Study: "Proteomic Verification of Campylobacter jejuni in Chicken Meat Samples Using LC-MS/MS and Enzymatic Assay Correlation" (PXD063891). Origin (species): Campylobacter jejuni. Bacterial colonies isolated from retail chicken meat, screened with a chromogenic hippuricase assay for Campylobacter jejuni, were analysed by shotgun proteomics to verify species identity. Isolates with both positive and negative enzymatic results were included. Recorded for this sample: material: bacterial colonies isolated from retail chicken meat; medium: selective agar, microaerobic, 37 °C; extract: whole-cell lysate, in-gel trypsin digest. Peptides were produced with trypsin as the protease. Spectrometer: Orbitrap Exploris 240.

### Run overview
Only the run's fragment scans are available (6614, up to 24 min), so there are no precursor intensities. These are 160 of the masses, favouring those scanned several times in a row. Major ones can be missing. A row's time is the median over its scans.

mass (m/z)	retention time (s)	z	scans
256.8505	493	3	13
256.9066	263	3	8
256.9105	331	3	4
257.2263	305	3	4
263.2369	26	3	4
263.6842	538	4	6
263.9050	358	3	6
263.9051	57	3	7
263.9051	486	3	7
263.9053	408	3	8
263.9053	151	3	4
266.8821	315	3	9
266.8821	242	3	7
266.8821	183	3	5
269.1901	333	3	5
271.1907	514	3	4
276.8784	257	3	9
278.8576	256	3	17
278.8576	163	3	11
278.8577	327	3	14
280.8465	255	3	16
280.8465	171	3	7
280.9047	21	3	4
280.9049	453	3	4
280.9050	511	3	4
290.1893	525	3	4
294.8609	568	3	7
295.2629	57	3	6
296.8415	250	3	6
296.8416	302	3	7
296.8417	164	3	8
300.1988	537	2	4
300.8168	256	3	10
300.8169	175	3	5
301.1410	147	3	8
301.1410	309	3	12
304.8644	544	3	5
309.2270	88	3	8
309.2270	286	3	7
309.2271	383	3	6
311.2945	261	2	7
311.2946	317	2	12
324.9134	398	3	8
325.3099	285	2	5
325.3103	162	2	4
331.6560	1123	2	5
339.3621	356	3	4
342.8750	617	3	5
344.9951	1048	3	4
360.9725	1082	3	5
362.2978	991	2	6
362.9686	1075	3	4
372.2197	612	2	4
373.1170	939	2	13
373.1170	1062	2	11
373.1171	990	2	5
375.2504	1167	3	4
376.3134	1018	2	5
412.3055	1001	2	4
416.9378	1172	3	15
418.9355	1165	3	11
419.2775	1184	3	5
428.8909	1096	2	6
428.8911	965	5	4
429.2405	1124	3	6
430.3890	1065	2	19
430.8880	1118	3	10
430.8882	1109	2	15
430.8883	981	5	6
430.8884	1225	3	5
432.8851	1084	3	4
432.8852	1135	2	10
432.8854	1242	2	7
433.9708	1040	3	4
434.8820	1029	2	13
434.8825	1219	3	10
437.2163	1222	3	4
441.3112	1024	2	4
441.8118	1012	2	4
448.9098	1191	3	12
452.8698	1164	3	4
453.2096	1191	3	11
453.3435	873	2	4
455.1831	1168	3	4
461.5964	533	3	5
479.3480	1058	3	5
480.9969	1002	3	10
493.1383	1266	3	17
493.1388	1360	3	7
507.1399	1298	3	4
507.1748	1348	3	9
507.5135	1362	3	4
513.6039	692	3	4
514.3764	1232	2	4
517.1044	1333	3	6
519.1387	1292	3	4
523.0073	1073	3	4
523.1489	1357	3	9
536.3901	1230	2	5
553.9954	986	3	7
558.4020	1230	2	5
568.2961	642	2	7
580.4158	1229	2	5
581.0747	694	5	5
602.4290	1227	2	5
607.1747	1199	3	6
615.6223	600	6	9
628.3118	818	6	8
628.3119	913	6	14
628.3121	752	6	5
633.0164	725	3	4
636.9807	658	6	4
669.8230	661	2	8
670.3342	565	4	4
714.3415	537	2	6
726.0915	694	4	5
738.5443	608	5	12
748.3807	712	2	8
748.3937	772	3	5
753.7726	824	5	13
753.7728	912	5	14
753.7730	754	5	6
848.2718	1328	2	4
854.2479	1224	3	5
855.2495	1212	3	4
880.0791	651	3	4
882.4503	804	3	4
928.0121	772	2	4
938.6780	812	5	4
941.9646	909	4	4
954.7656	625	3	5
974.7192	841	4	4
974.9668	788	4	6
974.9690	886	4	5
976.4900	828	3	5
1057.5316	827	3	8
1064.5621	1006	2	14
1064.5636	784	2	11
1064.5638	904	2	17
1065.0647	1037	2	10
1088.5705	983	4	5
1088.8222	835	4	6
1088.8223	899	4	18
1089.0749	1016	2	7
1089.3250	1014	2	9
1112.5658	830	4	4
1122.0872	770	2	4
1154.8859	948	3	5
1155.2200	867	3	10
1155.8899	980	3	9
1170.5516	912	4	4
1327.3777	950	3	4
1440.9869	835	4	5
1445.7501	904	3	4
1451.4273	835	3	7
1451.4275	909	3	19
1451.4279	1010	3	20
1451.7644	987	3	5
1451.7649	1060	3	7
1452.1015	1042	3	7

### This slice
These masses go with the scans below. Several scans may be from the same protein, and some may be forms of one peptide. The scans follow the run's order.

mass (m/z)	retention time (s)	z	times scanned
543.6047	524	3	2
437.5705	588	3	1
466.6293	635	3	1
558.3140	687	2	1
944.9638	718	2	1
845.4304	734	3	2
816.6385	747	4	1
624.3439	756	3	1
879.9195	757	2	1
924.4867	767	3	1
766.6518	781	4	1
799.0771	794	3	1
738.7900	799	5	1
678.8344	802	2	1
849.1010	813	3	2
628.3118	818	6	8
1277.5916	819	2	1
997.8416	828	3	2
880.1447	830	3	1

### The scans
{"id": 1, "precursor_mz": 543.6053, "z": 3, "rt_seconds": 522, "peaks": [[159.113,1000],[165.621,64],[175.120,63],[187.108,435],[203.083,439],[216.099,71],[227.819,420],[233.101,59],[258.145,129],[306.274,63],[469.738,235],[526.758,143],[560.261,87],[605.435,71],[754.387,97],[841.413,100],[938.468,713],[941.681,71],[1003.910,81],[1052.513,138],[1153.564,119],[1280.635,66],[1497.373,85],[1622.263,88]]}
Best hit: SVAAFTNPSSNSYKR (0.99)
Source protein: Glutamine synthetase (glnA, A0A5T1D121)
Peak annotations:
y1 175.120
y6 754.387
y7 841.413
y8 938.468
y8^2 469.738
y9 1052.513
y9^2 526.758
y10 1153.564
b2 187.108
b3 258.145
a2 159.113
int. TN 216.099

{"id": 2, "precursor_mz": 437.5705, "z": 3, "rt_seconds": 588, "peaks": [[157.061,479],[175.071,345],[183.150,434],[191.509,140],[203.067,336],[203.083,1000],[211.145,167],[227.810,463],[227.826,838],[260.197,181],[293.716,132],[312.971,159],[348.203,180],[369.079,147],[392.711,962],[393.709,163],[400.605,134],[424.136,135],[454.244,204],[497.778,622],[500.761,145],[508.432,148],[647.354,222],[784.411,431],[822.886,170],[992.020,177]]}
Best hit: SDIPLHANAMLK via the M+1 peak (0.90)
Source protein: Aconitate hydratase B (FRR83_05230, A0A5Y6RNJ1)
Peak annotations:
y2 260.197
y6 647.354
y7 784.411
y7^2 392.711
y9^2 497.778
b2 203.067
a2 175.071
int. PLH 348.203

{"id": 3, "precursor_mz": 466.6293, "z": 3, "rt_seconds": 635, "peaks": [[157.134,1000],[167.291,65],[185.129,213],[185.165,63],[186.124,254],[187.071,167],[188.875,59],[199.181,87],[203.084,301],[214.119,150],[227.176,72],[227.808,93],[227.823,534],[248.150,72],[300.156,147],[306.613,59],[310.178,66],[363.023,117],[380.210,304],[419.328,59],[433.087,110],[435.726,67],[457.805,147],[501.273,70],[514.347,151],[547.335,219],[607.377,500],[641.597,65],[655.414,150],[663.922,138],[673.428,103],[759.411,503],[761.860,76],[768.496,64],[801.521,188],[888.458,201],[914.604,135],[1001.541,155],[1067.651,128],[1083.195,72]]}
Best hit: ALGEILKDKGILK (0.99)
Source protein: Aconitate hydratase B (FRR83_05230, A0A5Y6RNJ1)
Peak annotations:
y6 673.428
y7 801.521
y8 914.604
y8^2 457.805
y9^2 514.347
y11^2 607.377
y12^2 663.922
b2 185.129
y6-H2O 655.414
a2 157.134
int. LGE 300.156

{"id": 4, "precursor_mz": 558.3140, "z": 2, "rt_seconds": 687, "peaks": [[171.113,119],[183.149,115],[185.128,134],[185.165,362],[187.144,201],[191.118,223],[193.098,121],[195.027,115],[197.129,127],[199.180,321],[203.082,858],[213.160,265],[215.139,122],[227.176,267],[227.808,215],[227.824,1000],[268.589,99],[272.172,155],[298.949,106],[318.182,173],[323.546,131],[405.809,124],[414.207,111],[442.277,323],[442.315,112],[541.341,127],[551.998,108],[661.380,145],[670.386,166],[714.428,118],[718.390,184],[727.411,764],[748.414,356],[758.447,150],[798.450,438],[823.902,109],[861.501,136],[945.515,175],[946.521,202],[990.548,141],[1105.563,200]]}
Best hit: GLFAGEVGIPR (0.99)
Source protein: Polysaccharide deacetylase (DVI03_03525, A0A5T1X644)
Peak annotations:
y2 272.172
y4 442.277
y5 541.341
y6 670.386
y7 727.411
y8 798.450
y9 945.515
b2 171.113
b3 318.182
y9 13C 946.521

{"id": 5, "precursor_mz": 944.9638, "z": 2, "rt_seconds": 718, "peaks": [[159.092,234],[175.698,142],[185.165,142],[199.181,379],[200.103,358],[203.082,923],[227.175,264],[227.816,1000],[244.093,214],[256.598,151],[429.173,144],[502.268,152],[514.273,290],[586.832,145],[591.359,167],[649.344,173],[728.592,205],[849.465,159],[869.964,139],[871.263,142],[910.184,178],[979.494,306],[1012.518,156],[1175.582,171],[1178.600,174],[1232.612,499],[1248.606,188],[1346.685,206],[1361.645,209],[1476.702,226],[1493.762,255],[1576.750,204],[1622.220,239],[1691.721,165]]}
Best hit: AQLTNEGYYSIFGAAGAR (0.99)
Source protein: Aconitate hydratase B (FRR83_05230, A0A5Y6RNJ1)
Peak annotations:
y6 502.268
y7 649.344
y9 849.465
y10 1012.518
y11 1175.582
y12 1232.612
y13 1361.645
y15 1576.750
b2 200.103

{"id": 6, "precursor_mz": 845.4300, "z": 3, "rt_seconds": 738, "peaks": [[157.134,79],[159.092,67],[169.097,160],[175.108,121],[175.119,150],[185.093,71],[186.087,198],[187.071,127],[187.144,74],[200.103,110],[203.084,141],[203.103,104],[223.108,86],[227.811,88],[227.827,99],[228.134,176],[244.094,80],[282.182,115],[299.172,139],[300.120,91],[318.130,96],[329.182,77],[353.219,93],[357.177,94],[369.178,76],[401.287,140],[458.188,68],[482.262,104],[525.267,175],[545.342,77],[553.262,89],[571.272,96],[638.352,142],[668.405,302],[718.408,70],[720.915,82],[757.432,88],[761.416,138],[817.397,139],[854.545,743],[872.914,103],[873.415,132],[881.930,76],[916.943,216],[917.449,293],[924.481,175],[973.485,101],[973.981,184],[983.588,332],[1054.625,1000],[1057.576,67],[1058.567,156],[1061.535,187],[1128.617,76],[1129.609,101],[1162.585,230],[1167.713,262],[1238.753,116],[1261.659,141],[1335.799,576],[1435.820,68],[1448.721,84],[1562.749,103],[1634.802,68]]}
Best hit: TTDASLIAKADADVTHYSTGDLLR (0.99)
Source protein: Adenylate kinase (adk, A0A698FEP5)
Peak annotations:
y1 175.119
y3 401.287
y7 761.416
y8 924.481
y9 1061.535
y10 1162.585
y11 1261.659
y14 1562.749
y15^2 817.397
b2 203.103
b3 318.130
y6-NH3^2 329.182
b2-H2O 185.093
b3-H2O 300.120
b5-H2O 458.188
b6-H2O 571.272
a2 175.108

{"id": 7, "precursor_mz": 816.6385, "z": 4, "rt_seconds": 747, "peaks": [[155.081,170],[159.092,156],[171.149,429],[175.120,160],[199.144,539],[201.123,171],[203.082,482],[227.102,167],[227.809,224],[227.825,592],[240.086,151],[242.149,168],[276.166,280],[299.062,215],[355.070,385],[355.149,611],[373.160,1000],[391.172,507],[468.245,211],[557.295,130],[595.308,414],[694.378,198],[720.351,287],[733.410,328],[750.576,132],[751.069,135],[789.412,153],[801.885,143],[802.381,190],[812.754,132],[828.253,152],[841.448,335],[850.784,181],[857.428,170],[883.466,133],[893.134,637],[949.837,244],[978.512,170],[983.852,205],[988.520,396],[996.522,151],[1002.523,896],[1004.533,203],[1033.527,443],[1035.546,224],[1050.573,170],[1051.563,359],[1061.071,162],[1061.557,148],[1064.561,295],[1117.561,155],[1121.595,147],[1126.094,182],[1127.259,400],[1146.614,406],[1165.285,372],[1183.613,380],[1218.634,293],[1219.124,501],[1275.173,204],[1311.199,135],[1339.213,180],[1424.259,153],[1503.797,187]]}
Best hit: AMEHLKNSGIADTAYFGPENEFFVFDSVK (0.90)
Source protein: Glutamine synthetase (glnA, A0A5T1D121)
Peak annotations:
y5 595.308
y6 694.378
y7 841.448
y8 988.520
y9 1117.561
b2 203.082
b14^2 720.351
b15^2 801.885
b15^2 13C 802.381

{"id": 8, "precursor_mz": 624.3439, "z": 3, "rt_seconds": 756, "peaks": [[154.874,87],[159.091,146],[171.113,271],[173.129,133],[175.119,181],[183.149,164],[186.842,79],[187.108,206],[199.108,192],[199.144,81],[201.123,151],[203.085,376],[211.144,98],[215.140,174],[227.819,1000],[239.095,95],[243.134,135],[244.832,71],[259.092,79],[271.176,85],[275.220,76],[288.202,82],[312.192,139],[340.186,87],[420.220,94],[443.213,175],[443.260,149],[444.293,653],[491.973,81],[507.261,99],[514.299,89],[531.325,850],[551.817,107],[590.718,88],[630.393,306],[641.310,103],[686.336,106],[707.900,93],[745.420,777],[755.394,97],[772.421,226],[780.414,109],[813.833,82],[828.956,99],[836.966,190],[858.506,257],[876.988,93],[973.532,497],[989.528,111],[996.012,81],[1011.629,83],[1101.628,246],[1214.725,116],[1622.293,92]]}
Best hit: no reliable match

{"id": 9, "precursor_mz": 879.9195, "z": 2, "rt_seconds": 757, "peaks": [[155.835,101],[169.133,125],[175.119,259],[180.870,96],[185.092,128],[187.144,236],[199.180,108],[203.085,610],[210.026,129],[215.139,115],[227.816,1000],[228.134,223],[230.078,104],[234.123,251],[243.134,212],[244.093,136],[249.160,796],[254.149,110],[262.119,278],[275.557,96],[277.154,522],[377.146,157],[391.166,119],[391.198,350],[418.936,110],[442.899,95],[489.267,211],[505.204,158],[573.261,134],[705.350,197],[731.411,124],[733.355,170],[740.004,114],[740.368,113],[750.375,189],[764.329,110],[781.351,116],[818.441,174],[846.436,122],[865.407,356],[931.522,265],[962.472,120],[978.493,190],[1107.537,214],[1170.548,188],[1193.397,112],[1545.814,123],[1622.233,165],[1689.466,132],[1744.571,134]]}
Best hit: YLNFNEIDNFKLDN (0.99)
Source protein: a variant or close relative of Aconitate hydratase B (FRR83_05230, A0A5Y6RNJ1)
Peak annotations:
y4 489.267
y6 750.375
y7 865.407
y8 978.493
y9 1107.537
b2 277.154
b3 391.198
b6 781.351
y2-H2O 230.078
y6-NH3 733.355
b6-NH3 764.329
a2 249.160
int. DNF 377.146
int. NFNE 505.204

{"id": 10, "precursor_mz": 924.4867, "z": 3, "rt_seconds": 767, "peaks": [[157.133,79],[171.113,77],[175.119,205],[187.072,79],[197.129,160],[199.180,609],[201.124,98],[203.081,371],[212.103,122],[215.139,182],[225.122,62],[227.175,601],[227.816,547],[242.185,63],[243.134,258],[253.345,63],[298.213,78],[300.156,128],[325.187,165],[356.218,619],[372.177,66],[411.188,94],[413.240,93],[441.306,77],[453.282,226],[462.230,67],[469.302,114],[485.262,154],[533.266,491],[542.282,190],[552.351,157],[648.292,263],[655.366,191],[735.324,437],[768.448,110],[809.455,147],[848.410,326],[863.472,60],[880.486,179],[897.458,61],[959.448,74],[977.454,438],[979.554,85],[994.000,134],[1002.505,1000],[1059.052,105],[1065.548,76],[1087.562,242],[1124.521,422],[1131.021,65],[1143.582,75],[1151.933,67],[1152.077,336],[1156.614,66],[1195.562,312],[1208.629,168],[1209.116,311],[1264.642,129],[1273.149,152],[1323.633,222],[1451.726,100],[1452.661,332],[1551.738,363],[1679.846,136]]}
Best hit: ILEIEGLPNLKVEQAFELSDASAER (0.99)
Source protein: Aconitate hydratase B (FRR83_05230, A0A5Y6RNJ1)
Peak annotations:
y1 175.119
y4 462.230
y5 533.266
y6 648.292
y7 735.324
y8 848.410
y9 977.454
y10 1124.521
y11 1195.562
y12 1323.633
y13 1452.661
y14 1551.738
y15 1679.846
y18^2 1002.505
y19^2 1059.052
y20^2 1087.562
y21^2 1152.077
y22^2 1208.629
y23^2 1273.149
b2 227.175
b3 356.218
b4 469.302
b6 655.366
b7 768.448
b9 979.554
y9-H2O 959.448
y18-NH3^2 994.000
y21-NH3^2 1143.582
y23-NH3^2 1264.642
a2 199.180
a4 441.306
int. GL 171.113
int. EG 187.072
int. LS 201.124
int. PN 212.103
int. LE-CO 215.139
int. LE-H2O 225.122
int. LK 242.185
int. LE 243.134
int. IEG 300.156
int. LPN 325.187
int. EIE 372.177
int. IEGL 413.240
int. PNLK 453.282
int. LEIE 485.262
int. PNLKV 552.351

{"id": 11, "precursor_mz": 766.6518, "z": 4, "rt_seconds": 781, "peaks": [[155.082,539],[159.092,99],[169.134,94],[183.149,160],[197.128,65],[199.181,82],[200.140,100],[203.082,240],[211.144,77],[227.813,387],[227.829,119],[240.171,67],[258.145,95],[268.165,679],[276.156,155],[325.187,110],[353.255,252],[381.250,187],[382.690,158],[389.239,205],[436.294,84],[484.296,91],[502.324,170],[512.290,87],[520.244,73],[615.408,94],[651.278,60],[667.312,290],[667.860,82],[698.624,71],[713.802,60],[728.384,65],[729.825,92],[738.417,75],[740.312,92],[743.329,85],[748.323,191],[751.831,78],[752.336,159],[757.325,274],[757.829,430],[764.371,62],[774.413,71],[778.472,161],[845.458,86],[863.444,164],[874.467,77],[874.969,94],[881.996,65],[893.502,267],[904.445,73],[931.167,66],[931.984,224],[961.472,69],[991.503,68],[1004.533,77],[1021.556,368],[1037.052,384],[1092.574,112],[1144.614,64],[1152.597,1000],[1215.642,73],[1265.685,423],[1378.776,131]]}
Best hit: NKGGYFPVQPIDSLVDIRSEMVQTLEK (0.90)
Source protein: Glutamine synthetase (glnA, A0A5T1D121)
Peak annotations:
y2 276.156
y3 389.239
y13^2 774.413
y15^2 874.467
y16^2 931.984
y18^2 1037.052
b6 667.312
b7 764.371
b7^2 382.690
b8 863.444
b9 991.503
y2-H2O 258.145
y19-NH3^2 1092.574
y15^2 13C 874.969

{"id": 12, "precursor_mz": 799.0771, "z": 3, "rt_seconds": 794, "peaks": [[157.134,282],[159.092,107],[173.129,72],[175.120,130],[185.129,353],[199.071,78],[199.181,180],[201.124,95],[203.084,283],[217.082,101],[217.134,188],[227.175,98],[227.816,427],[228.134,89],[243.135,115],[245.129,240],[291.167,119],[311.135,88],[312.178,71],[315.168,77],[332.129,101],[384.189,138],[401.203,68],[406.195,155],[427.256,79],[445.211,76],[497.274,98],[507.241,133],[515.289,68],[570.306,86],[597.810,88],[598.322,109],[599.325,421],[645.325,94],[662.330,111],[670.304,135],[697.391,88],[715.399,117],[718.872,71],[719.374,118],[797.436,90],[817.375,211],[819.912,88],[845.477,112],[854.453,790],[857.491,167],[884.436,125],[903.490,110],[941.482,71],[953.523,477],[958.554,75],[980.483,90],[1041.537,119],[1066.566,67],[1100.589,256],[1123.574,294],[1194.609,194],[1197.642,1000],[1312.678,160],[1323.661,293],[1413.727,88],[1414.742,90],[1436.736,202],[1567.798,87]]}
Best hit: SNISLIEAMIEAGYEDKATLAR (0.98)
Source protein: a variant or close relative of Aconitate hydratase B (FRR83_05230, A0A5Y6RNJ1)
Peak annotations:
y1 175.120
y8 903.490
y9 1066.566
y10 1123.574
y11 1194.609
y11^2 597.810
y12 1323.661
y12^2 662.330
y13 1436.736
y13^2 718.872
y14 1567.798
y15^2 819.912
y16^2 884.436
b3 315.168
b5 515.289
b4-H2O 384.189
b5-H2O 497.274
b9-H2O 941.482
int. EAM 332.129
int. LIEA 427.256
int. IEAM 445.211
y13^2 13C 719.374

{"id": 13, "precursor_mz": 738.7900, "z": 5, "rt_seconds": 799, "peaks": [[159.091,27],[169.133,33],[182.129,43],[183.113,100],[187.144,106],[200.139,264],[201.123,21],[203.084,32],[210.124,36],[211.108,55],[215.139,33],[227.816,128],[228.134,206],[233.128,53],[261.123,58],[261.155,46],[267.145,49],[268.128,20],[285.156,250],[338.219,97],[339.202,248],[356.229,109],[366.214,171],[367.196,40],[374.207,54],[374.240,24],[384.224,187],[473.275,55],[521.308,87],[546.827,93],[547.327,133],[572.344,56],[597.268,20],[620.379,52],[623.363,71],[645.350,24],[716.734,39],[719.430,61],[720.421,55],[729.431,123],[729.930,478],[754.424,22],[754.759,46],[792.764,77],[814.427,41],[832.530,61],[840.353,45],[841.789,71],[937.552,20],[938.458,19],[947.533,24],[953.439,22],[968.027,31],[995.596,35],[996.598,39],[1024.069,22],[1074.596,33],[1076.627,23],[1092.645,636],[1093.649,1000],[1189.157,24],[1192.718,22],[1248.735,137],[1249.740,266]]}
Best hit: TIPVGPMDENLFDLTLDEIREKGIEQLPHTLR (0.90)
Source protein: Glutamine synthetase (glnA, A0A5T1D121)
Peak annotations:
y5 623.363
y16^3 645.350
y17^2 1024.069
y18^2 1074.596
y18^3 716.734
y19^3 754.424
y20^3 792.764
y21^3 841.789
b2 215.139
b6-H2O 547.327
a2 187.144
y19^3 13C 754.759

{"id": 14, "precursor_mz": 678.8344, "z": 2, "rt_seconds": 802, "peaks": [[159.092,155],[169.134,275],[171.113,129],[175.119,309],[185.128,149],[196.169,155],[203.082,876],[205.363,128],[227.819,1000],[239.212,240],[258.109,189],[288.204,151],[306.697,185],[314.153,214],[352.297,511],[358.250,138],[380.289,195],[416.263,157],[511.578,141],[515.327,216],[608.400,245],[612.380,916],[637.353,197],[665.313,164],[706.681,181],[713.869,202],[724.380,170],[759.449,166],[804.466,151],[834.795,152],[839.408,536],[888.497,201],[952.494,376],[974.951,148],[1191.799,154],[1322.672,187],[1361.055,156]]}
Best hit: AGEFLDSFLAMR (0.98)
Source protein: Phosphoglucosamine mutase (glmM, Q9PIE2)
Peak annotations:
y1 175.119
y5 637.353
y6 724.380
y7 839.408
y8 952.494
b3 258.109

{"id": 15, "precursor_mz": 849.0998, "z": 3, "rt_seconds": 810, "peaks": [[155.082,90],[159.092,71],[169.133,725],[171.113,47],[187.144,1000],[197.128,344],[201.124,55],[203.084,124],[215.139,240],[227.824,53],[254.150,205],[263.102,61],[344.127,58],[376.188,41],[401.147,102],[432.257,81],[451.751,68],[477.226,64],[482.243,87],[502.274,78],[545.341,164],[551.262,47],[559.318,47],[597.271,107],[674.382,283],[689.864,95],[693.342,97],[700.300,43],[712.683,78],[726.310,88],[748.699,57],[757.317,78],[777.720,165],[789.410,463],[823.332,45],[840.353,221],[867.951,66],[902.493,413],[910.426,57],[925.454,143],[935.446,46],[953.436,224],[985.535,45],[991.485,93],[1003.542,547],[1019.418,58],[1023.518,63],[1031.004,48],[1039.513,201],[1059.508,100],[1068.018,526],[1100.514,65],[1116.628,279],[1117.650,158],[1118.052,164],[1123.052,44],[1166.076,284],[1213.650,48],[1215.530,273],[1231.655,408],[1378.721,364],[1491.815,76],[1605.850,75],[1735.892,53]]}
Against scan 13, this peptide measures about 1144.64 Da lighter. The peaks in common include scan 13's b2. Shifted by that mass, divided by the ion's charge: that scan's y17^2 to 451.751 (y7^2 here), y18^2 to 502.274 (y8^2 here).
Best hit: TIPVGPMDENLFDLTLDEIREK (0.99)
Source protein: Glutamine synthetase (glnA, A0A5T1D121)
Peak annotations:
y3 432.257
y4 545.341
y5 674.382
y6 789.410
y7 902.493
y7^2 451.751
y8 1003.542
y8^2 502.274
y9 1116.628
y10 1231.655
y11 1378.721
y11^2 689.864
y12 1491.815
y13 1605.850
y14^2 867.951
y15^2 925.454
y17^2 1039.513
y18^2 1068.018
y20^2 1166.076
y20^3 777.720
b2 215.139
y8-H2O 985.535
y10-H2O 1213.650
y17-NH3^2 1031.004
y18-NH3^2 1059.508
b2-H2O 197.128
a2 187.144
int. GP 155.082
int. PVG 254.150
int. FD 263.102
int. PMD 344.127
int. LFD 376.188
int. GPMD 401.147
int. PVGPM 482.243
int. PVGPMD 597.271
int. PMDENL 700.300

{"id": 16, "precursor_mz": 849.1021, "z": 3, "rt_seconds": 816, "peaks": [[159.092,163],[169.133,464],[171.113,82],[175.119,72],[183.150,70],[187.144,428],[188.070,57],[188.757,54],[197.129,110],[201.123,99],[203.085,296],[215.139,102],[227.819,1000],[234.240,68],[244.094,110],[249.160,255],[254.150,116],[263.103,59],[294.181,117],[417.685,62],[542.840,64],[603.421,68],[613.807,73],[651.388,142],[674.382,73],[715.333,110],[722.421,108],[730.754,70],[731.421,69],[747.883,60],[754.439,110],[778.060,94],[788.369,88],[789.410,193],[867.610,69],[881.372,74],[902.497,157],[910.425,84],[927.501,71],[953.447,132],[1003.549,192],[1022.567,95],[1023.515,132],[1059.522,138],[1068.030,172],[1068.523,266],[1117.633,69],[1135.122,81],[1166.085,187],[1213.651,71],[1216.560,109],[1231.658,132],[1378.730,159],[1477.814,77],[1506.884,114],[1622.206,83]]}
Same precursor as scan 15 and at about the same time. Shared peaks include scan 15's y5, y6, y7, y8, y10, y11, y18^2 and y20^2.
Best hit: TIPVGPMDENLFDLTLDEIREK (0.90)
Source protein: Glutamine synthetase (glnA, A0A5T1D121)
Peak annotations:
y5 674.382
y6 789.410
y7 902.497
y8 1003.549
y10 1231.658
y11 1378.730
y18^2 1068.030
y20^2 1166.085
b2 215.139
y10-H2O 1213.651
y18-NH3^2 1059.522
b2-H2O 197.129
b3-H2O 294.181
a2 187.144
int. PVG 254.150
y18^2 13C 1068.523

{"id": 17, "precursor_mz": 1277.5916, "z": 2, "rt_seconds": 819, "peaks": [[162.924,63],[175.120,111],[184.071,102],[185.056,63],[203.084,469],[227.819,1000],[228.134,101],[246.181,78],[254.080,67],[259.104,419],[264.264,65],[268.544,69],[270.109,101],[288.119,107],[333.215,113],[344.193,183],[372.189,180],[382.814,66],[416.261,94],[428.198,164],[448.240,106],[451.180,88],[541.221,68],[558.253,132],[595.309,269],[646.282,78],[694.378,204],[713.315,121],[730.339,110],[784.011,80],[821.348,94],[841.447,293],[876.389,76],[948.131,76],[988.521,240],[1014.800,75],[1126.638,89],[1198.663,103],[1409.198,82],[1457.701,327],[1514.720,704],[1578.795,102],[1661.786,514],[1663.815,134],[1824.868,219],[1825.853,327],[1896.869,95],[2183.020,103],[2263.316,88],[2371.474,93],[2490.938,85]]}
Against scan 7, the neutral mass is about 709.36 Da lighter. Shared peaks include that scan's y5, y6, y7 and y8.
Best hit: NSGIADTAYFGPENEFFVFDSVK (0.99)
Source protein: Glutamine synthetase (glnA, A0A5T1D121)
Peak annotations:
y2 246.181
y3 333.215
y4 448.240
y5 595.309
y6 694.378
y7 841.447
y8 988.521
y12 1457.701
y13 1514.720
y14 1661.786
y15 1824.868
y19 2183.020
b3 259.104
b4 372.189
b6 558.253
b8 730.339
b2-H2O 184.071
b2-NH3 185.056
b6-NH3 541.221
b8-NH3 713.315
a4 344.193
int. ADT-H2O 270.109
int. ADT 288.119

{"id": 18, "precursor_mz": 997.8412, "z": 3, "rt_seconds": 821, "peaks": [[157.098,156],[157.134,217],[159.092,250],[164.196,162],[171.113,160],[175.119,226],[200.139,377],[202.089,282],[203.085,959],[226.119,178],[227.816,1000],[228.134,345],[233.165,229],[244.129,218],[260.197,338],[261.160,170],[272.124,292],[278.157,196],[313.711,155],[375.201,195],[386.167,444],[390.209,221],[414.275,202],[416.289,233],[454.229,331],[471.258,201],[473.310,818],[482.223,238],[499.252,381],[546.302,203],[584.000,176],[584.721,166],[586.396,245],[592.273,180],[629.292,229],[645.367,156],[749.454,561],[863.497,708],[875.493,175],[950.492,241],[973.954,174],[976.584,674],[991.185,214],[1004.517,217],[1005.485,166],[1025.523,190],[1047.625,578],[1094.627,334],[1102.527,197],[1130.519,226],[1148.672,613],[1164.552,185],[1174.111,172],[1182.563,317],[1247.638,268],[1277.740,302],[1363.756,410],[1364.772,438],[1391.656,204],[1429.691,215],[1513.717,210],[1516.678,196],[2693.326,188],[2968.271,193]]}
Best hit: DGVNLFYDKEGYGGLSQTAINYIGGVLK (0.90)
Source protein: a variant or close relative of Glutamine synthetase (glnA, A0A5T1D121)
Peak annotations:
y2 260.197
y4 416.289
y5 473.310
y6 586.396
y7 749.454
y8 863.497
y9 976.584
y10 1047.625
y11 1148.672
y13 1363.756
b3 272.124
b4 386.167
b5 499.252
b5-NH3 482.223
b6-NH3 629.292
a3 244.129
a5 471.258
int. GGL 228.134
int. NLF 375.201

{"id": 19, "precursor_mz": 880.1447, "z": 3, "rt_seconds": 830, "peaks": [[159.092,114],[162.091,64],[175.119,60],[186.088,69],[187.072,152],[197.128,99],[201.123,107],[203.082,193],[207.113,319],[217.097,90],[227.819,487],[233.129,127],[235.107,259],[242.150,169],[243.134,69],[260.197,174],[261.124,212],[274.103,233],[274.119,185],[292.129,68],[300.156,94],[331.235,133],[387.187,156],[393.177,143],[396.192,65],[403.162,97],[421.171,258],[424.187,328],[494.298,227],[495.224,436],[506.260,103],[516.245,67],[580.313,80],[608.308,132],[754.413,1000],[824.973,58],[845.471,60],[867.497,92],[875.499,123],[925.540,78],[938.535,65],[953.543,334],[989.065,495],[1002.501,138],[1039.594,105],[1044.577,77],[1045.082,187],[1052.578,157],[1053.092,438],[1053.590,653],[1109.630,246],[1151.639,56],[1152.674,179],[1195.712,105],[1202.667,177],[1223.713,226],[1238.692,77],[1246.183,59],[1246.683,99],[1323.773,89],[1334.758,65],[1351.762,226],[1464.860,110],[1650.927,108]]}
Best hit: FSGELQAGVTLRDLVNAIPYYAIK (0.99)
Source protein: Aconitate hydratase B (FRR83_05230, A0A5Y6RNJ1)
Peak annotations:
y2 260.197
y3 331.235
y4 494.298
y6 754.413
y7 867.497
y8 938.535
y9 1052.578
y10 1151.639
y14^2 824.973
y15^2 875.499
y17^2 953.543
y18^2 989.065
y19^2 1053.092
y20^2 1109.630
y22^2 1202.667
y23^2 1246.183
b2 235.107
b3 292.129
b4 421.171
y19-NH3^2 1044.577
b2-H2O 217.097
b3-H2O 274.119
b4-H2O 403.162
b5-H2O 516.245
a2 207.113
a4 393.177
int. NA 186.088
int. GE 187.072
int. VT 201.123
int. PY-CO 233.129
int. LQ 242.150
int. EL 243.134
int. PY 261.124
int. SGE 274.103
int. GEL 300.156
int. SGEL 387.187
int. PYY 424.187
int. PYYA 495.224
int. PYYAI 608.308
y19-NH3^2 13C 1045.082
y19^2 13C 1053.590
y23^2 13C 1246.683

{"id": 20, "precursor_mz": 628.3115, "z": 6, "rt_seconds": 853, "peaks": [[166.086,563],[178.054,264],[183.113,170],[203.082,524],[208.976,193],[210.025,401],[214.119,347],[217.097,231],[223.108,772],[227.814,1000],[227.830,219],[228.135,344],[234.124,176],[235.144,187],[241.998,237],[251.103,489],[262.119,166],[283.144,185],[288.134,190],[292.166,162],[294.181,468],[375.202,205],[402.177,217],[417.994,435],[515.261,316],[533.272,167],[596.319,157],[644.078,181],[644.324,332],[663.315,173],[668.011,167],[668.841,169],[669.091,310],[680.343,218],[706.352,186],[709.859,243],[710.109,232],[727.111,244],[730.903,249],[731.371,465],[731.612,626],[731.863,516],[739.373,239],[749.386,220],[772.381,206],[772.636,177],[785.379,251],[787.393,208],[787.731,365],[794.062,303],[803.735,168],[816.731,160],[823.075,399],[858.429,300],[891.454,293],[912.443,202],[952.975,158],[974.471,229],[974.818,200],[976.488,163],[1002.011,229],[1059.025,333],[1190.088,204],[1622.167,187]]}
Best hit: no peptide assigned

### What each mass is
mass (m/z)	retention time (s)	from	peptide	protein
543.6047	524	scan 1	SVAAFTNPSSNSYKR	glnA
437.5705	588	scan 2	SDIPLHANAMLK via the M+1 peak	Aconitate hydratase B (A0A5Y6RNJ1)
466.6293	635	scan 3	ALGEILKDKGILK	Aconitate hydratase B (A0A5Y6RNJ1)
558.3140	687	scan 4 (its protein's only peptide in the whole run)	GLFAGEVGIPR	Polysaccharide deacetylase (A0A5T1X644) (rests on one peptide)
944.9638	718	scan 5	AQLTNEGYYSIFGAAGAR	Aconitate hydratase B (A0A5Y6RNJ1)
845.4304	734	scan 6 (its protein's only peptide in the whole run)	TTDASLIAKADADVTHYSTGDLLR	adk (rests on one peptide)
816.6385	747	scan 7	AMEHLKNSGIADTAYFGPENEFFVFDSVK	glnA
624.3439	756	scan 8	unknown	-
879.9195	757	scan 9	YLNFNEIDNFKLDN	a variant or close relative of Aconitate hydratase B (A0A5Y6RNJ1)
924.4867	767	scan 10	ILEIEGLPNLKVEQAFELSDASAER	Aconitate hydratase B (A0A5Y6RNJ1)
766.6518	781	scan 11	NKGGYFPVQPIDSLVDIRSEMVQTLEK	glnA
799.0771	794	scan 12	SNISLIEAMIEAGYEDKATLAR	a variant or close relative of Aconitate hydratase B (A0A5Y6RNJ1)
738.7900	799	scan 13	TIPVGPMDENLFDLTLDEIREKGIEQLPHTLR	glnA
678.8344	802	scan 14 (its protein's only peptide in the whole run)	AGEFLDSFLAMR	glmM (rests on one peptide)
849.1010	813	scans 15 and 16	TIPVGPMDENLFDLTLDEIREK	glnA
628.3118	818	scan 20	unknown	-
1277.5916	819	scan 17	NSGIADTAYFGPENEFFVFDSVK	glnA
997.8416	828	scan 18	DGVNLFYDKEGYGGLSQTAINYIGGVLK	a variant or close relative of glnA
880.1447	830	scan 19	FSGELQAGVTLRDLVNAIPYYAIK	Aconitate hydratase B (A0A5Y6RNJ1)

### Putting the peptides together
- Scans 1, 7, 11, 13, 15, 16, 17 and 18: 7 peptides of Glutamine synthetase (glnA, A0A5T1D121) or of its close relatives.
- Scans 2, 3, 5, 9, 10, 12 and 19: 7 peptides of Aconitate hydratase B (FRR83_05230, A0A5Y6RNJ1) or of its close relatives.